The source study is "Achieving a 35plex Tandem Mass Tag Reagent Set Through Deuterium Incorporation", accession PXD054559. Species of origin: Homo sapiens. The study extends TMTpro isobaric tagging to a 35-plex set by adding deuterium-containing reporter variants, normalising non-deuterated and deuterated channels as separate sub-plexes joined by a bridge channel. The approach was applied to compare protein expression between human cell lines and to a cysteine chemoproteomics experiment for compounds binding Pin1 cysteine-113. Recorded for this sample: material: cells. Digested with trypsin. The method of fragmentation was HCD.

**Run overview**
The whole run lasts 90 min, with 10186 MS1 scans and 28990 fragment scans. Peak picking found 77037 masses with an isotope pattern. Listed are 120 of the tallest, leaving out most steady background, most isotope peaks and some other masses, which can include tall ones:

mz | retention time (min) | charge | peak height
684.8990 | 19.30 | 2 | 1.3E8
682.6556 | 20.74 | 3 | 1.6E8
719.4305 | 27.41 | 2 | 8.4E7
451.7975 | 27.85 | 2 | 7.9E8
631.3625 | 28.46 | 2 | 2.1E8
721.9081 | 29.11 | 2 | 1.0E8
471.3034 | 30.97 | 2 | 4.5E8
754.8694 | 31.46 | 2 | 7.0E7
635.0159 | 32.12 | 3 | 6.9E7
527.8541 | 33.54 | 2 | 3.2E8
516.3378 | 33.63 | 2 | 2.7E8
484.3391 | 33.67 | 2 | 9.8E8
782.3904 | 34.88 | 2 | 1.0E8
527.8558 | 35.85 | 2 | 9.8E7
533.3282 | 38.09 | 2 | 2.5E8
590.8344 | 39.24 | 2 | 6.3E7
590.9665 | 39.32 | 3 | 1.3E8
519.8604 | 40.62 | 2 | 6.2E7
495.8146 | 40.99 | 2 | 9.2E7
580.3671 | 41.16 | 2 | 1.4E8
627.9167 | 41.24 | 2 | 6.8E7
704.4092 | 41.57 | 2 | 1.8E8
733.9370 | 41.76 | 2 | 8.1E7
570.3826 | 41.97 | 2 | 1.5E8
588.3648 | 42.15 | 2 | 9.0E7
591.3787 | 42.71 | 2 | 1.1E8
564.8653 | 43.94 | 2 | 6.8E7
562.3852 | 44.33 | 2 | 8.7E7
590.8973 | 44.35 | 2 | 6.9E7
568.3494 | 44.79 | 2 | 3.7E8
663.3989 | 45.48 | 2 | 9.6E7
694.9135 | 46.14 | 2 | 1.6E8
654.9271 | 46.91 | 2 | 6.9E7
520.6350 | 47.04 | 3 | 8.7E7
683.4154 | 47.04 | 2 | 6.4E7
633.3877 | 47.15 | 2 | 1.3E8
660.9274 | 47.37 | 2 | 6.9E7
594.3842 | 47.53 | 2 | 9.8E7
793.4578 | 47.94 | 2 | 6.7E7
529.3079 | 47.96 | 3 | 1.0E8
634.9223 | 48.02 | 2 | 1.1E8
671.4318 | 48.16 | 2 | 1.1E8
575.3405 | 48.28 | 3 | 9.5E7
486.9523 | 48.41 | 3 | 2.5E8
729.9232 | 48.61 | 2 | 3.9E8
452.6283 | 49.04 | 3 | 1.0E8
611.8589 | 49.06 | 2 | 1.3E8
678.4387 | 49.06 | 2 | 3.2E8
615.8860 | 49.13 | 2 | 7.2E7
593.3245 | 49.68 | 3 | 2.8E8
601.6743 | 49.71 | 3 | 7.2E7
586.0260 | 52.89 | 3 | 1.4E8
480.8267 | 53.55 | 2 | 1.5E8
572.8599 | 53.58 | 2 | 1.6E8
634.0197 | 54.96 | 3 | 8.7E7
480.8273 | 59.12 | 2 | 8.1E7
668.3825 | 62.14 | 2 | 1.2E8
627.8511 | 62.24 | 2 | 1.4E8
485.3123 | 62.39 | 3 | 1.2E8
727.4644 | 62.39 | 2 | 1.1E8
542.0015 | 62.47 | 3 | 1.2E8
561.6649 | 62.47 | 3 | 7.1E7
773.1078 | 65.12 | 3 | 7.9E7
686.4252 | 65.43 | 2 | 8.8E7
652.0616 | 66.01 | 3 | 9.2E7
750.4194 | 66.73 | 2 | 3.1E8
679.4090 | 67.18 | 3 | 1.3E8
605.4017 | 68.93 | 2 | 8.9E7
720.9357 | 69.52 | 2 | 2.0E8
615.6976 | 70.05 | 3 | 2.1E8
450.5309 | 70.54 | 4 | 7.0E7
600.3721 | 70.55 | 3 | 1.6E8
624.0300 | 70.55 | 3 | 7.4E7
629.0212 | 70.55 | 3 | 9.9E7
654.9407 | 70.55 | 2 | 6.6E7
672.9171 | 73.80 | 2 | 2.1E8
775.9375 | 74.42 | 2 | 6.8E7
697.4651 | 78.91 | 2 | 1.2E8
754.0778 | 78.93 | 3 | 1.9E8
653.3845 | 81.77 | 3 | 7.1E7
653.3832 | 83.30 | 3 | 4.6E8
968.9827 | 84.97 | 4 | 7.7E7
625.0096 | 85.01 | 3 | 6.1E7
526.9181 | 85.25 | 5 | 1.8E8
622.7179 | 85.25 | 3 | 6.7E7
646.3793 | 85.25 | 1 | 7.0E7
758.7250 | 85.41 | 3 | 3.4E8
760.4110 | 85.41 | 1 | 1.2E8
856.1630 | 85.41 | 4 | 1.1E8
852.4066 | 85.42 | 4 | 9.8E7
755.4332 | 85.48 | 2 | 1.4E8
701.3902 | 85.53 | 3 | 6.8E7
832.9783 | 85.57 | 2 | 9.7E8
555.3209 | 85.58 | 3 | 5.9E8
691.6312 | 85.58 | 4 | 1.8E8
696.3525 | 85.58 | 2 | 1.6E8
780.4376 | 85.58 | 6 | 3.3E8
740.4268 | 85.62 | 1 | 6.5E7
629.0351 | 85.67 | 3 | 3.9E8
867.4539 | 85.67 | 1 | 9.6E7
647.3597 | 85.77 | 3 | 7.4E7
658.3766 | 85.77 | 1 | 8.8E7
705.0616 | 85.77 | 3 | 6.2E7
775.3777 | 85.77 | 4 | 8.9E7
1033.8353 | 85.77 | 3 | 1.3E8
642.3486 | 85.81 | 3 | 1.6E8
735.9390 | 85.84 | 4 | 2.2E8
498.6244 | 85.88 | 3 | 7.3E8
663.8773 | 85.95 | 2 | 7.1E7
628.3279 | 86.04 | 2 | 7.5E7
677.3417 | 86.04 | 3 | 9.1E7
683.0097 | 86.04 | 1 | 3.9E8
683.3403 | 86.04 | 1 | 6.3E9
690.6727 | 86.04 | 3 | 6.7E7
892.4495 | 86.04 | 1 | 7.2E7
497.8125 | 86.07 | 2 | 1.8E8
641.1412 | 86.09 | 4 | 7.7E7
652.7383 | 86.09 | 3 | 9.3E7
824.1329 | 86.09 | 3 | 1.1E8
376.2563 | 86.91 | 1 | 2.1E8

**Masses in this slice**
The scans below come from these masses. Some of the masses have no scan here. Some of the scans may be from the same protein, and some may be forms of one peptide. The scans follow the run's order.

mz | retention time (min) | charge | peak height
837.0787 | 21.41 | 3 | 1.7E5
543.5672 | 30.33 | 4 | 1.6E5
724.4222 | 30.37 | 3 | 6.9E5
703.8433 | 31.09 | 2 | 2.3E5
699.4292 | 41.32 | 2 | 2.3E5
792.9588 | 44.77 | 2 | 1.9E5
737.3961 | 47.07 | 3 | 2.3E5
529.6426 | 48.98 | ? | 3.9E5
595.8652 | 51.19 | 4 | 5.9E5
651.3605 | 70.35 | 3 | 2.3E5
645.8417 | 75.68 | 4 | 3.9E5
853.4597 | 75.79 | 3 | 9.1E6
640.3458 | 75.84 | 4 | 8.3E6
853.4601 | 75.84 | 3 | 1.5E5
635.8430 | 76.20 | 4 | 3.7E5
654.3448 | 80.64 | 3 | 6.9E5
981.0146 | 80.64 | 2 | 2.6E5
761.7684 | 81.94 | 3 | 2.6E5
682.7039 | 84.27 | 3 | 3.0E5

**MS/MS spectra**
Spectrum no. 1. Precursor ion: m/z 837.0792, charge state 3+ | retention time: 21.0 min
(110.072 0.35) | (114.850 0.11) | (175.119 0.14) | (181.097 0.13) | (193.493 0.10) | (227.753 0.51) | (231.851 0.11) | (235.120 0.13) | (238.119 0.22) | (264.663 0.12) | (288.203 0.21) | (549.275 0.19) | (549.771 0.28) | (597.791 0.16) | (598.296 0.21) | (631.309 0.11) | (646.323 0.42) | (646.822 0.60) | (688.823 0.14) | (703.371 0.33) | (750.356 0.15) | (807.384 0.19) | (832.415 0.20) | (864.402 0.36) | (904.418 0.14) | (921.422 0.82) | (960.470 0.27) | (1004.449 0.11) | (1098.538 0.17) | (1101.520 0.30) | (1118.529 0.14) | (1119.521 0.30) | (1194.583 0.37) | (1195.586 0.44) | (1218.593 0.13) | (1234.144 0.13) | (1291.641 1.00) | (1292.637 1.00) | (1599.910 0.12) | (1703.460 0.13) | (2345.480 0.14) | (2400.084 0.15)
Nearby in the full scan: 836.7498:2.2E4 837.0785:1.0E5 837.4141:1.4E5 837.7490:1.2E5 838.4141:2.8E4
Leading candidate: (tmtpro)-DESGGGGGPTVPPHQEAASGELR
Conf.: 0.99
Fragment ions:
| m/z | ion |
|---|---|
| 110.072 | imm(H) |
| 175.119 | y1 |
| 235.120 | internal PH |
| 288.203 | y2 |
| 597.791 | y11++ |
| 598.296 | y11++ iso1 |
| 646.323 | y12++ |
| 646.822 | y12++ iso1 |
| 703.371 | y7 |
| 750.356 | b5 |
| 807.384 | b6 |
| 832.415 | y8 |
| 864.402 | b7 |
| 921.422 | b8 |
| 960.470 | y9 |
| 1101.520 | b10-H2O |
| 1119.521 | b10 |
| 1194.583 | y11 |
| 1195.586 | y11 iso1 |
| 1218.593 | b11 |
| 1291.641 | y12 |
| 1292.637 | y12 iso1 |

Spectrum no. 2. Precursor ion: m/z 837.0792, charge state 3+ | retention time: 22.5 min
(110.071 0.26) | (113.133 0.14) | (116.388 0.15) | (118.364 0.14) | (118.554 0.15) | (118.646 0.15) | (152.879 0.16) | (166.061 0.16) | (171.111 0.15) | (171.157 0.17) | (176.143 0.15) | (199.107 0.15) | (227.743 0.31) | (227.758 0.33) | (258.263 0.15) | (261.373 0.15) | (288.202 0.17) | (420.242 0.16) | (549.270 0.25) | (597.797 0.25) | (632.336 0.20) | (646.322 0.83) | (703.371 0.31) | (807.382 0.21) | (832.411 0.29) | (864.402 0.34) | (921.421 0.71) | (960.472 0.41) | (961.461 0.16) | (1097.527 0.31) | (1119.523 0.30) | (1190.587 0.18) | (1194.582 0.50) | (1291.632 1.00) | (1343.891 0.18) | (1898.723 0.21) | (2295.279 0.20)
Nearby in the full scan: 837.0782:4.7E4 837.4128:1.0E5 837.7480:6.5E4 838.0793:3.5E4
Same precursor as scan 1, but 2 min later. Shared peaks include scan 1's y2, y7, y8, y9, y11, y11++, y12 and y12++.
Leading candidate: (tmtpro)-DESGGGGGPTVPPHQEAASGELR
Conf.: 0.99
Fragment ions:
| m/z | ion |
|---|---|
| 110.071 | imm(H) |
| 171.111 | internal PT-CO |
| 199.107 | internal PT |
| 288.202 | y2 |
| 420.242 | b1 |
| 549.270 | y10++ |
| 597.797 | y11++ |
| 632.336 | y6 |
| 646.322 | y12++ |
| 703.371 | y7 |
| 807.382 | b6 |
| 832.411 | y8 |
| 864.402 | b7 |
| 921.421 | b8 |
| 960.472 | y9 |
| 1097.527 | y10 |
| 1119.523 | b10 |
| 1194.582 | y11 |
| 1291.632 | y12 |

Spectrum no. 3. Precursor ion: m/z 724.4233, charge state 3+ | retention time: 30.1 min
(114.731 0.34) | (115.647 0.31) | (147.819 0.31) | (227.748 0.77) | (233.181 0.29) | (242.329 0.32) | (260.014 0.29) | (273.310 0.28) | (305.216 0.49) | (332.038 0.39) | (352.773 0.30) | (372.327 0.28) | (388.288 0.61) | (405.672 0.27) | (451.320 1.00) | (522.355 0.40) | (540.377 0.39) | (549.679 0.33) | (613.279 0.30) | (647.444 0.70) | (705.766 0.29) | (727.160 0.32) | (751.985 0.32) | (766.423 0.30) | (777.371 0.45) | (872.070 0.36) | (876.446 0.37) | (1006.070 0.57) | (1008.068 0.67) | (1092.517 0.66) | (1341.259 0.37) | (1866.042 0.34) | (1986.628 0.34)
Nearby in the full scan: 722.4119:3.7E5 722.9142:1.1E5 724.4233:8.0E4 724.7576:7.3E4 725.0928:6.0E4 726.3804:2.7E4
Leading candidate: (tmtpro)-DGNGEVTDK(tmtpro)PVK(tmtpro)
Conf.: 0.90
Fragment ions:
| m/z | ion |
|---|---|
| 305.216 | tag ion |
| 451.320 | y1 |
| 540.377 | y4++ |
| 647.444 | y3 |
| 777.371 | b5 |
| 876.446 | b6 |
| 1092.517 | b8 |

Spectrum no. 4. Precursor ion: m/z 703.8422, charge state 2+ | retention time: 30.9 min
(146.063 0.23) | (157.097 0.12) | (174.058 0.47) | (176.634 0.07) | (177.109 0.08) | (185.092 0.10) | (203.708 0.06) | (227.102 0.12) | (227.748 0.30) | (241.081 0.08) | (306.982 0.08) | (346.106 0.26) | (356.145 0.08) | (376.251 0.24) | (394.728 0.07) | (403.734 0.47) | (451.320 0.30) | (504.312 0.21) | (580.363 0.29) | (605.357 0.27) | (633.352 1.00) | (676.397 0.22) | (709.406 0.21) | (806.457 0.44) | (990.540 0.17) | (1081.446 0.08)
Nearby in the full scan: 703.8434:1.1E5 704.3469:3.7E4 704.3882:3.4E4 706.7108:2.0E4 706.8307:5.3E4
Leading candidate: (ac)-MGDAPSPEEK(tmtpro)
Conf.: 0.99
Fragment ions:
| m/z | ion |
|---|---|
| 146.063 | a1 |
| 174.058 | b1 |
| 346.106 | b3 |
| 356.145 | internal PEE |
| 451.320 | y1 |
| 580.363 | y2 |
| 709.406 | y3 |
| 806.457 | y4 |
| 990.540 | y6 |

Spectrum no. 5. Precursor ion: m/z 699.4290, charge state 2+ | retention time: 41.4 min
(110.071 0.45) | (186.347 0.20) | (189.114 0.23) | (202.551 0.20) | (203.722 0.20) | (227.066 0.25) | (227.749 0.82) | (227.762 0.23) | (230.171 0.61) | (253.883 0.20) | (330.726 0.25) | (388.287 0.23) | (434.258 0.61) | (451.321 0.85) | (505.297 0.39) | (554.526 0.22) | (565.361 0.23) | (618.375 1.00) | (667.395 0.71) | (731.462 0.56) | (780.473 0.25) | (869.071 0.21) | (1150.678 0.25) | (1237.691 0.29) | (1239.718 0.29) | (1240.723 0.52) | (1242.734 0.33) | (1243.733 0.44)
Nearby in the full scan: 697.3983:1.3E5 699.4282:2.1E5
Leading candidate: (tmtpro)-EAIISEK(tmtpro)
Conf.: 0.95
Fragment ions:
| m/z | ion |
|---|---|
| 434.258 | b1 |
| 451.321 | y1 |
| 505.297 | b2 |
| 618.375 | b3 |
| 667.395 | y3 |
| 731.462 | b4 |
| 780.473 | y4 |

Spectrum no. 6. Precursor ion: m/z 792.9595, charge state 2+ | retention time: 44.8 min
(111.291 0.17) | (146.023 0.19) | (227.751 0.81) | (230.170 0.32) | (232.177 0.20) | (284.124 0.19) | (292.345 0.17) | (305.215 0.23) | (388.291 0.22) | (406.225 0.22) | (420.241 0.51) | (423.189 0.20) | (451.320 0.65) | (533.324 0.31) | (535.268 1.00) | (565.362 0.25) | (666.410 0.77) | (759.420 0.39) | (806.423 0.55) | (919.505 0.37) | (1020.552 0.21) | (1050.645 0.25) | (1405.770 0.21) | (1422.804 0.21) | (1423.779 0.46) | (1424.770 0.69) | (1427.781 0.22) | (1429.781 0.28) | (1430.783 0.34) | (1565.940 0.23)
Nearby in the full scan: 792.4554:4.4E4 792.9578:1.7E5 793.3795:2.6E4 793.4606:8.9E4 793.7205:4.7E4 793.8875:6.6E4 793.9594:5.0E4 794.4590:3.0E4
Leading candidate: (tmtpro)-DDLGTITNK(tmtpro)
Conf.: 0.99
Fragment ions:
| m/z | ion |
|---|---|
| 305.215 | tag ion |
| 420.241 | b1 |
| 451.320 | y1 |
| 535.268 | b2 |
| 565.362 | y2 |
| 666.410 | y3 |
| 806.423 | b5 |
| 919.505 | b6 |
| 1020.552 | b7 |
| 1050.645 | y7 |

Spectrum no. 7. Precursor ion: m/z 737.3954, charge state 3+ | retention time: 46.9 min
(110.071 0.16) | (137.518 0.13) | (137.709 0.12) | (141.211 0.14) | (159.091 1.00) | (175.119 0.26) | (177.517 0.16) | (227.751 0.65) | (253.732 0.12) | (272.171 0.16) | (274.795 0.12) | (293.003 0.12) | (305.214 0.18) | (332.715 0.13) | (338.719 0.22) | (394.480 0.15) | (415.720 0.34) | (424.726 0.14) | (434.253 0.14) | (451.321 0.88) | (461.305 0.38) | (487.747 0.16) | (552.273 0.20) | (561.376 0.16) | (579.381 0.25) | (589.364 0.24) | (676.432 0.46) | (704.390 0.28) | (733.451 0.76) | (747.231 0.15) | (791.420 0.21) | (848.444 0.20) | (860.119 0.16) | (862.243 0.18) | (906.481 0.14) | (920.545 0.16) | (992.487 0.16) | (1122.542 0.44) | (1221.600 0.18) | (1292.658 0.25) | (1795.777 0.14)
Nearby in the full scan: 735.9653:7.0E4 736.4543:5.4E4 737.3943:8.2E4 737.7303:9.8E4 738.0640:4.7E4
Leading candidate: (tmtpro)-GVQDSGGSEVAWGPQK(tmtpro)
Conf.: 0.99
Fragment ions:
| m/z | ion |
|---|---|
| 159.091 | imm(W) |
| 305.214 | tag ion |
| 338.719 | y3++ |
| 451.321 | y1 |
| 461.305 | b2 |
| 579.381 | y2 |
| 589.364 | b3 |
| 676.432 | y3 |
| 704.390 | b4 |
| 733.451 | y4 |
| 791.420 | b5 |
| 848.444 | b6 |
| 992.487 | b8 |

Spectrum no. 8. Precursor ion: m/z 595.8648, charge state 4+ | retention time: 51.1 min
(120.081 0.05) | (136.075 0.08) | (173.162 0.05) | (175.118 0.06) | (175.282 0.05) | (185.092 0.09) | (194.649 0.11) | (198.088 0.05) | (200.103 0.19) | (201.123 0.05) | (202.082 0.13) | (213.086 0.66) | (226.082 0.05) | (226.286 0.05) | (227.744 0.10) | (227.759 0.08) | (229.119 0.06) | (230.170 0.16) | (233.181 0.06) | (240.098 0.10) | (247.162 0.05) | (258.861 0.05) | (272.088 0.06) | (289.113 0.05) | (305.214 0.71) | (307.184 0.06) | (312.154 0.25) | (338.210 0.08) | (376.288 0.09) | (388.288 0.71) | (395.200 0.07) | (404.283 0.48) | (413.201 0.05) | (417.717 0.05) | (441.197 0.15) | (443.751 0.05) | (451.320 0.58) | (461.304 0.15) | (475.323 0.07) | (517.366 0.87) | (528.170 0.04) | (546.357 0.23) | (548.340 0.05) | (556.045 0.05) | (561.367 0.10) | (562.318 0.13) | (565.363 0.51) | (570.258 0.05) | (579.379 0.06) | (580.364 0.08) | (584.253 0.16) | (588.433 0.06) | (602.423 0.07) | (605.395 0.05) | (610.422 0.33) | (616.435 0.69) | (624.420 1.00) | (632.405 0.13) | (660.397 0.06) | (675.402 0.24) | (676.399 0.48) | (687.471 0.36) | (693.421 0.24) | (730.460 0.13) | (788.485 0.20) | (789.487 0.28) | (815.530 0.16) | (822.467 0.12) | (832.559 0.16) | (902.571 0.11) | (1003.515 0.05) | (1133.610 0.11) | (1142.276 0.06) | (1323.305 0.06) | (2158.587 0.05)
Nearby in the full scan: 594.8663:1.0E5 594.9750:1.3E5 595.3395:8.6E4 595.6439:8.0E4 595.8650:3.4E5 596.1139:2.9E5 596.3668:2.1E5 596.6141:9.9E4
Leading candidate: (tmtpro)-VIVAQK(tmtpro)PDVEQNK(tmtpro)
Conf.: 0.99
Fragment ions:
| m/z | ion |
|---|---|
| 185.092 | internal PD-CO |
| 200.103 | internal AQ |
| 201.123 | internal VE-CO |
| 213.086 | internal PD |
| 229.119 | internal VE |
| 305.214 | tag ion |
| 312.154 | internal PDV |
| 376.288 | a1 |
| 404.283 | b1 |
| 441.197 | internal PDVE |
| 451.320 | y1 |
| 517.366 | b2 |
| 548.340 | y2-NH3 |
| 561.367 | internal QK(tmtpro) |
| 565.363 | y2 |
| 616.435 | b3 |
| 624.420 | b6++ |
| 632.405 | internal AQK(tmtpro) |
| 676.399 | y3-NH3 |
| 687.471 | b4 |
| 693.421 | y3 |
| 730.460 | b8++ |
| 815.530 | b5 |
| 822.467 | y4 |
| 1133.610 | y7 |

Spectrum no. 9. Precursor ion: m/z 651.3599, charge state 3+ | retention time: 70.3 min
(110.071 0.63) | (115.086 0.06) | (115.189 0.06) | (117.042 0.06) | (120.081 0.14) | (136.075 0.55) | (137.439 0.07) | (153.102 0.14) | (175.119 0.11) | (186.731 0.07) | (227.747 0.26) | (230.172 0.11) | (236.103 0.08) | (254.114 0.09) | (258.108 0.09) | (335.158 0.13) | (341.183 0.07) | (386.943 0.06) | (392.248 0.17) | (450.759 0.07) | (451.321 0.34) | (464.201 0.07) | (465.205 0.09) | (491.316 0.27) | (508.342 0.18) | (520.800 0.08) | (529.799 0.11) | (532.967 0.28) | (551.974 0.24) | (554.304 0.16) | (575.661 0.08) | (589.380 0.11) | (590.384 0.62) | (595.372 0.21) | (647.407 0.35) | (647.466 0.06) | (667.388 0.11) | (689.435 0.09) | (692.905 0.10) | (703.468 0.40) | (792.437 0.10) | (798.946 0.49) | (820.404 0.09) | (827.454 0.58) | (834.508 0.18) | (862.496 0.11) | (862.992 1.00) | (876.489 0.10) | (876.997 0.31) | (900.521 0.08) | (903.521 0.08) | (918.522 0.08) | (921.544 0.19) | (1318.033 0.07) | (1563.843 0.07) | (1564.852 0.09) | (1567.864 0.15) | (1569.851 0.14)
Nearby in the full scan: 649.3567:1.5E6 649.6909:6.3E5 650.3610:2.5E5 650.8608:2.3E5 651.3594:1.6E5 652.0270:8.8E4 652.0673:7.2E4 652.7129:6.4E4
Leading candidate: no reliable match

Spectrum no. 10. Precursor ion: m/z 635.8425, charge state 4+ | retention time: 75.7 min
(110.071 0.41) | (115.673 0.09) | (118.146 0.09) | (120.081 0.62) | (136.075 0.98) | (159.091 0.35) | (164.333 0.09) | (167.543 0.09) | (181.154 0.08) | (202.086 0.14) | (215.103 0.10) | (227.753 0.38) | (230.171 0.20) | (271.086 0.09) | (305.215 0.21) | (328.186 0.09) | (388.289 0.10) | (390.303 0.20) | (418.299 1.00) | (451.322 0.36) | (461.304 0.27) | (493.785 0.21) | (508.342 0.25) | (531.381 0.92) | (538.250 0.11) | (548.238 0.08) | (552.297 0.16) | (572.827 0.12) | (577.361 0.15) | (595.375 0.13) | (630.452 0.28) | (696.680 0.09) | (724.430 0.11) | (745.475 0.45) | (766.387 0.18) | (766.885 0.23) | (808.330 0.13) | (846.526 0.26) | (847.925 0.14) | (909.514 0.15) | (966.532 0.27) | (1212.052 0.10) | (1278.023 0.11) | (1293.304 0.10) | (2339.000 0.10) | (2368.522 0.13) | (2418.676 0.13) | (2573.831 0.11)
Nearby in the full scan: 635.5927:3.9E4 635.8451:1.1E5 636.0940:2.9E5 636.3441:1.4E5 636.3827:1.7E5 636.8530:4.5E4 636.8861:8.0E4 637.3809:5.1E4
Leading candidate: (tmtpro)-IIVDTYGGWGAHGGGAFS(-h2o)GK(tmtpro)
Conf.: 0.80
Fragment ions:
| m/z | ion |
|---|---|
| 110.071 | imm(H) |
| 120.081 | imm(F) |
| 136.075 | imm(Y) |
| 159.091 | imm(W) |
| 215.103 | internal VD |
| 305.215 | tag ion |
| 328.186 | internal IVD |
| 390.303 | a1 |
| 418.299 | b1 |
| 451.322 | y1 |
| 508.342 | y2 |
| 531.381 | b2 |
| 552.297 | y9++ |
| 577.361 | y3 |
| 630.452 | b3 |
| 724.430 | y4 |
| 745.475 | b4 |
| 766.387 | y14++ |
| 766.885 | y14++ iso1 |
| 846.526 | b5 |
| 847.925 | y15++ |
| 909.514 | y7 |
| 966.532 | y8 |

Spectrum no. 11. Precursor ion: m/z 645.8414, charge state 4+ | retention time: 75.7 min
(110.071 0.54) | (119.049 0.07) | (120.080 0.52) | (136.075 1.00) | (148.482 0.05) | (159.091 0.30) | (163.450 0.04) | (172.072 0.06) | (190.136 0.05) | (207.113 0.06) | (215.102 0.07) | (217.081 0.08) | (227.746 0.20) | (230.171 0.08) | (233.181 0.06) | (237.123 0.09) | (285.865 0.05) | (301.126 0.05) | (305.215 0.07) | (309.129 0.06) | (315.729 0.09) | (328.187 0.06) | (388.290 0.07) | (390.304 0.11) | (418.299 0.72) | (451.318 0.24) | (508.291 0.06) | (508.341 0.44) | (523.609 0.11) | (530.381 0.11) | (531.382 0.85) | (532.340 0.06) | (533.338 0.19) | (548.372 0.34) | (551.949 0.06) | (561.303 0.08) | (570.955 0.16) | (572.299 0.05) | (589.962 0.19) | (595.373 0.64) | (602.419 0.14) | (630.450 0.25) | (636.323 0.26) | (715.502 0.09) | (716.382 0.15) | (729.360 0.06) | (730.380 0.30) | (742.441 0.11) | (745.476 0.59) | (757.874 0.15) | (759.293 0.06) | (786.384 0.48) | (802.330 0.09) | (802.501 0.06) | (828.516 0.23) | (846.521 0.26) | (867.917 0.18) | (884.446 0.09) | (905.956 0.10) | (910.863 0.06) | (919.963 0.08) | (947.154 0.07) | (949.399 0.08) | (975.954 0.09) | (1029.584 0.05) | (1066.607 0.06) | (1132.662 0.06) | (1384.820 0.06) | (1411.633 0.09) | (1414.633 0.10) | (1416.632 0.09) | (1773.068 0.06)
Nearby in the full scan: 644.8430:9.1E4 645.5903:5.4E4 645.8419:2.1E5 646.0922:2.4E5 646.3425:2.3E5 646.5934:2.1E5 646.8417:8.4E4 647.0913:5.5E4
Leading candidate: unassigned

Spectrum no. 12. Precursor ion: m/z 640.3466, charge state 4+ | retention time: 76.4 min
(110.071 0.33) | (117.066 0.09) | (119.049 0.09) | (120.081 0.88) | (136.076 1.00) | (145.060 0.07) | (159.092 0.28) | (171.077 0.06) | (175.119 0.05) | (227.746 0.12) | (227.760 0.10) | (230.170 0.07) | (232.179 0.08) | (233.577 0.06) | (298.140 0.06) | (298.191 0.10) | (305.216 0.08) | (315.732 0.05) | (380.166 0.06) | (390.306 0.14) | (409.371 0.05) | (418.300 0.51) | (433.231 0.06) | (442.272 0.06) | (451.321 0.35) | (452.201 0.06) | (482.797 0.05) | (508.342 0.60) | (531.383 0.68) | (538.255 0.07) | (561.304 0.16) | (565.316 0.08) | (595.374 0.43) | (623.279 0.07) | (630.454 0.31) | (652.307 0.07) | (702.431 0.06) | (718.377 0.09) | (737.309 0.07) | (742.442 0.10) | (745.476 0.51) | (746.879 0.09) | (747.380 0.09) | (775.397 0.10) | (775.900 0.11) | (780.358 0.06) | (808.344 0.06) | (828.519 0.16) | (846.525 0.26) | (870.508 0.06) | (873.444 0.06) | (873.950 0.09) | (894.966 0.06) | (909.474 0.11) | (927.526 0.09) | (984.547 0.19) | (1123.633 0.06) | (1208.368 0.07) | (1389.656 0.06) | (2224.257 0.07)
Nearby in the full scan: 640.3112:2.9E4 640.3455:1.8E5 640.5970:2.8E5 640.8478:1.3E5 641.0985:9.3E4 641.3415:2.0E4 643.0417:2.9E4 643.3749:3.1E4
Leading candidate: (tmtpro)-IIVDTYGGWGAHGGGAFSGK(tmtpro)
Conf.: 0.99
Fragment ions:
| m/z | ion |
|---|---|
| 110.071 | imm(H) |
| 117.066 | internal SG-CO |
| 120.081 | imm(F) |
| 136.076 | imm(Y) |
| 145.060 | internal SG |
| 159.092 | imm(W) |
| 298.191 | y3++ |
| 305.216 | tag ion |
| 390.306 | a1 |
| 418.300 | b1 |
| 451.321 | y1 |
| 452.201 | internal WGAH |
| 508.342 | y2 |
| 531.383 | b2 |
| 561.304 | y9++ |
| 595.374 | y3 |
| 630.454 | b3 |
| 718.377 | y12++ |
| 742.442 | y4 |
| 745.476 | b4 |
| 746.879 | y13++ |
| 747.380 | y13++ iso1 |
| 775.397 | y14++ |
| 775.900 | y14++ iso1 |
| 828.519 | b5-H2O |
| 846.525 | b5 |
| 870.508 | y6 |
| 873.444 | b15++ |
| 873.950 | b15++ iso1 |
| 927.526 | y7 |
| 984.547 | y8 |
| 1123.633 | b8 |

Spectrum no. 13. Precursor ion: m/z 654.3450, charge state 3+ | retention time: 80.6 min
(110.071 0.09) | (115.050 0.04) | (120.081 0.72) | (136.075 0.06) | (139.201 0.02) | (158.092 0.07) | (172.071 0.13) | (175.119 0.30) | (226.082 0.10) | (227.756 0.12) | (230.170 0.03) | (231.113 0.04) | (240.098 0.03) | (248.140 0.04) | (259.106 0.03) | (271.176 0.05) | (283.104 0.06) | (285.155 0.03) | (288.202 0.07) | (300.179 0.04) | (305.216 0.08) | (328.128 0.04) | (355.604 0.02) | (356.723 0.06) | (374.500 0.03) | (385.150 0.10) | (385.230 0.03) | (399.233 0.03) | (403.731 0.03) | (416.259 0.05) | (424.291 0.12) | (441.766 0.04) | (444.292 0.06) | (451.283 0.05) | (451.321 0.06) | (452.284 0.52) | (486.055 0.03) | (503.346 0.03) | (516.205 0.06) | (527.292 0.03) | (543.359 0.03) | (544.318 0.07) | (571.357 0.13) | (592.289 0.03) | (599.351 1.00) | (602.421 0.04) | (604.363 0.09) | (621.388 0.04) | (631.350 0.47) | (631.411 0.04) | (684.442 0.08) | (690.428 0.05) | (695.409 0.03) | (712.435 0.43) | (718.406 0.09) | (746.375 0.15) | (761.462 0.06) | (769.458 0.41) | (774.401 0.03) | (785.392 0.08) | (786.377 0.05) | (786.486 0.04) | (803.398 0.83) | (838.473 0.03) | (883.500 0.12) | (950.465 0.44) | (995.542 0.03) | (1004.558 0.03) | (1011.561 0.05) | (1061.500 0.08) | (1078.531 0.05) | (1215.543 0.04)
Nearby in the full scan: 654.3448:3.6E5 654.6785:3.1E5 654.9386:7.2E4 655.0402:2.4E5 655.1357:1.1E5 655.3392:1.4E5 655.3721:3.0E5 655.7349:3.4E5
Leading candidate: (tmtpro)-FFLGNQFGDSQQLR
Conf.: 0.99
Fragment ions:
| m/z | ion |
|---|---|
| 120.081 | imm(F) |
| 158.092 | y1-NH3 |
| 172.071 | internal GN |
| 175.119 | y1 |
| 271.176 | y2-NH3 |
| 285.155 | internal LGN |
| 288.202 | y2 |
| 305.216 | tag ion |
| 399.233 | y3-NH3 |
| 416.259 | y3 |
| 424.291 | a1 |
| 452.284 | b1 |
| 527.292 | y4-NH3 |
| 544.318 | y4 |
| 571.357 | a2 |
| 599.351 | b2 |
| 631.350 | y5 |
| 684.442 | a3 |
| 712.435 | b3 |
| 746.375 | y6 |
| 769.458 | b4 |
| 785.392 | y7-H2O |
| 786.377 | y7-NH3 |
| 803.398 | y7 |
| 883.500 | b5 |
| 950.465 | y8 |
| 1011.561 | b6 |
| 1061.500 | y9-NH3 |
| 1078.531 | y9 |

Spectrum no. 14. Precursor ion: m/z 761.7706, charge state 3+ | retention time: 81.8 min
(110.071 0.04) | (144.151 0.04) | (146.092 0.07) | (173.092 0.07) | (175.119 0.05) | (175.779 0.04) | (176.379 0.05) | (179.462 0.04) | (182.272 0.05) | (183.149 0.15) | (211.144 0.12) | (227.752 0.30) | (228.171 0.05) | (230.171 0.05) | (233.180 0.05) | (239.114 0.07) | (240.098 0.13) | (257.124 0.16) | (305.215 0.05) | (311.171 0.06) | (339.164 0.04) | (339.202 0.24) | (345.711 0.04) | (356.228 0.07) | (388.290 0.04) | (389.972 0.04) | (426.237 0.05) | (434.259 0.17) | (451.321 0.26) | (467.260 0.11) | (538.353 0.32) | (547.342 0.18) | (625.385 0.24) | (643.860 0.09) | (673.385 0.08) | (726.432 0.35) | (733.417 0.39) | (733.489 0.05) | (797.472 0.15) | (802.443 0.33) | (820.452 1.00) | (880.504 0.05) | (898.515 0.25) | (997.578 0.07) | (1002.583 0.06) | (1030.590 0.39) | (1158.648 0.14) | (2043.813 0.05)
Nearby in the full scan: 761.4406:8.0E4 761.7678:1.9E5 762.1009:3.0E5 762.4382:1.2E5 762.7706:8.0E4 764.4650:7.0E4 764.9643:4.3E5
Leading candidate: (tmtpro)-ELWSPIQQVTATSSK(tmtpro)
Conf.: 0.99
Fragment ions:
| m/z | ion |
|---|---|
| 173.092 | internal TA |
| 183.149 | internal PI-CO |
| 211.144 | internal PI |
| 257.124 | internal QQ |
| 305.215 | tag ion |
| 339.202 | internal PIQ |
| 426.237 | internal SPIQ |
| 434.259 | b1 |
| 451.321 | y1 |
| 467.260 | internal PIQQ |
| 538.353 | y2 |
| 547.342 | b2 |
| 625.385 | y3 |
| 726.432 | y4 |
| 733.417 | b3 |
| 797.472 | y5 |
| 802.443 | b4-H2O |
| 820.452 | b4 |
| 880.504 | y6-H2O |
| 898.515 | y6 |
| 997.578 | y7 |
| 1030.590 | b6 |
| 1158.648 | b7 |

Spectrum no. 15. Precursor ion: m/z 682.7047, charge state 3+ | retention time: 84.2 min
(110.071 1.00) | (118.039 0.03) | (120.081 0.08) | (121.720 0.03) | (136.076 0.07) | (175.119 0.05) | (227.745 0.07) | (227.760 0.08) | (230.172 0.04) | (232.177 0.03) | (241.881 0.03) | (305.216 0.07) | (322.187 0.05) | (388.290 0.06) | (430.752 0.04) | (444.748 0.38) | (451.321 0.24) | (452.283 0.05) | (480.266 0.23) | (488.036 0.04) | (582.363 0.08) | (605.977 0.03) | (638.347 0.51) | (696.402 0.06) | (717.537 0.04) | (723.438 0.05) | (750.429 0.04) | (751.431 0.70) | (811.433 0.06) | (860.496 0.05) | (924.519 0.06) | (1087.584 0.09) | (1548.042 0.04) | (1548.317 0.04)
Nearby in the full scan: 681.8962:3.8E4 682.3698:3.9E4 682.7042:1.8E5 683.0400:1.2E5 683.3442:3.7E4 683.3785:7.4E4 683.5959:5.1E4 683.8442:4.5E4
Leading candidate: (tmtpro)-FADLHAYLDNMK(tmtpro)
Conf.: 0.99
Fragment ions:
| m/z | ion |
|---|---|
| 110.071 | imm(H) |
| 120.081 | imm(F) |
| 136.076 | imm(Y) |
| 305.216 | tag ion |
| 322.187 | internal LHA |
| 444.748 | b5++ |
| 451.321 | y1 |
| 452.283 | b1 |
| 480.266 | b6++ |
| 582.363 | y2 |
| 638.347 | b3 |
| 696.402 | y3 |
| 723.438 | a4 |
| 751.431 | b4 |
| 811.433 | y4 |
| 924.519 | y5 |
| 1087.584 | y6 |

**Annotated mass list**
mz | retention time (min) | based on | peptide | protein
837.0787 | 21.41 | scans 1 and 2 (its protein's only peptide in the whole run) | (tmtpro)-DESGGGGGPTVPPHQEAASGELR | MEPCE (rests on one peptide)
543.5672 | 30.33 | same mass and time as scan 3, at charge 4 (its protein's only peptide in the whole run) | (tmtpro)-DGNGEVTDK(tmtpro)PVK(tmtpro) | DSG2 (rests on one peptide)
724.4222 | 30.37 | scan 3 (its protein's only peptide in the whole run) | (tmtpro)-DGNGEVTDK(tmtpro)PVK(tmtpro) | DSG2 (rests on one peptide)
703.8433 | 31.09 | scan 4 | (ac)-MGDAPSPEEK(tmtpro) | YARS1
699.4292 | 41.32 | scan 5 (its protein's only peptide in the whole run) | (tmtpro)-EAIISEK(tmtpro) | CHD7 (rests on one peptide)
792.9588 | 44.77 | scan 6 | (tmtpro)-DDLGTITNK(tmtpro) | DST
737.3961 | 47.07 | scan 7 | (tmtpro)-GVQDSGGSEVAWGPQK(tmtpro) | MRNIP
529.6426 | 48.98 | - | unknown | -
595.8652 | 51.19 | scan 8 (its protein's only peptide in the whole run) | (tmtpro)-VIVAQK(tmtpro)PDVEQNK(tmtpro) | CWC22 (rests on one peptide)
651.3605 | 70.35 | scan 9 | unknown | -
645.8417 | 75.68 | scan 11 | unknown | -
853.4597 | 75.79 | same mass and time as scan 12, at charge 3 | (tmtpro)-IIVDTYGGWGAHGGGAFSGK(tmtpro) | MAT2A (or a close relative)
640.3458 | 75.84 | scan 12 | (tmtpro)-IIVDTYGGWGAHGGGAFSGK(tmtpro) | MAT2A (or a close relative)
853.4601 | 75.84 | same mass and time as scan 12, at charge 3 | (tmtpro)-IIVDTYGGWGAHGGGAFSGK(tmtpro) | MAT2A (or a close relative)
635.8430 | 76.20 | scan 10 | (tmtpro)-IIVDTYGGWGAHGGGAFS(-h2o)GK(tmtpro) (uncertain) | MAT2A (or a close relative), if the peptide is right
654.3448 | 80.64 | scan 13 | (tmtpro)-FFLGNQFGDSQQLR | DST
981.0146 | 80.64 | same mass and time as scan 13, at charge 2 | (tmtpro)-FFLGNQFGDSQQLR | DST
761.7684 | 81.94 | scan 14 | (tmtpro)-ELWSPIQQVTATSSK(tmtpro) | MRNIP
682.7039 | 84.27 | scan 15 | (tmtpro)-FADLHAYLDNMK(tmtpro) | YARS1

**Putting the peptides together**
- Scans 4 and 15: 2 peptides of Tyrosine--tRNA ligase, cytoplasmic (YARS1, P54577). These scans cover residues 1-10 and 73-84 of its 528 residues.
- Scans 6 and 13: 2 peptides of Dystonin (DST, Q03001). These scans cover residues 1121-1129 and 7307-7320 of its 7570 residues.
- Scans 7 and 14: 2 peptides of MRN complex-interacting protein (MRNIP, Q6NTE8). These scans cover residues 164-179 and 214-228 of its 343 residues.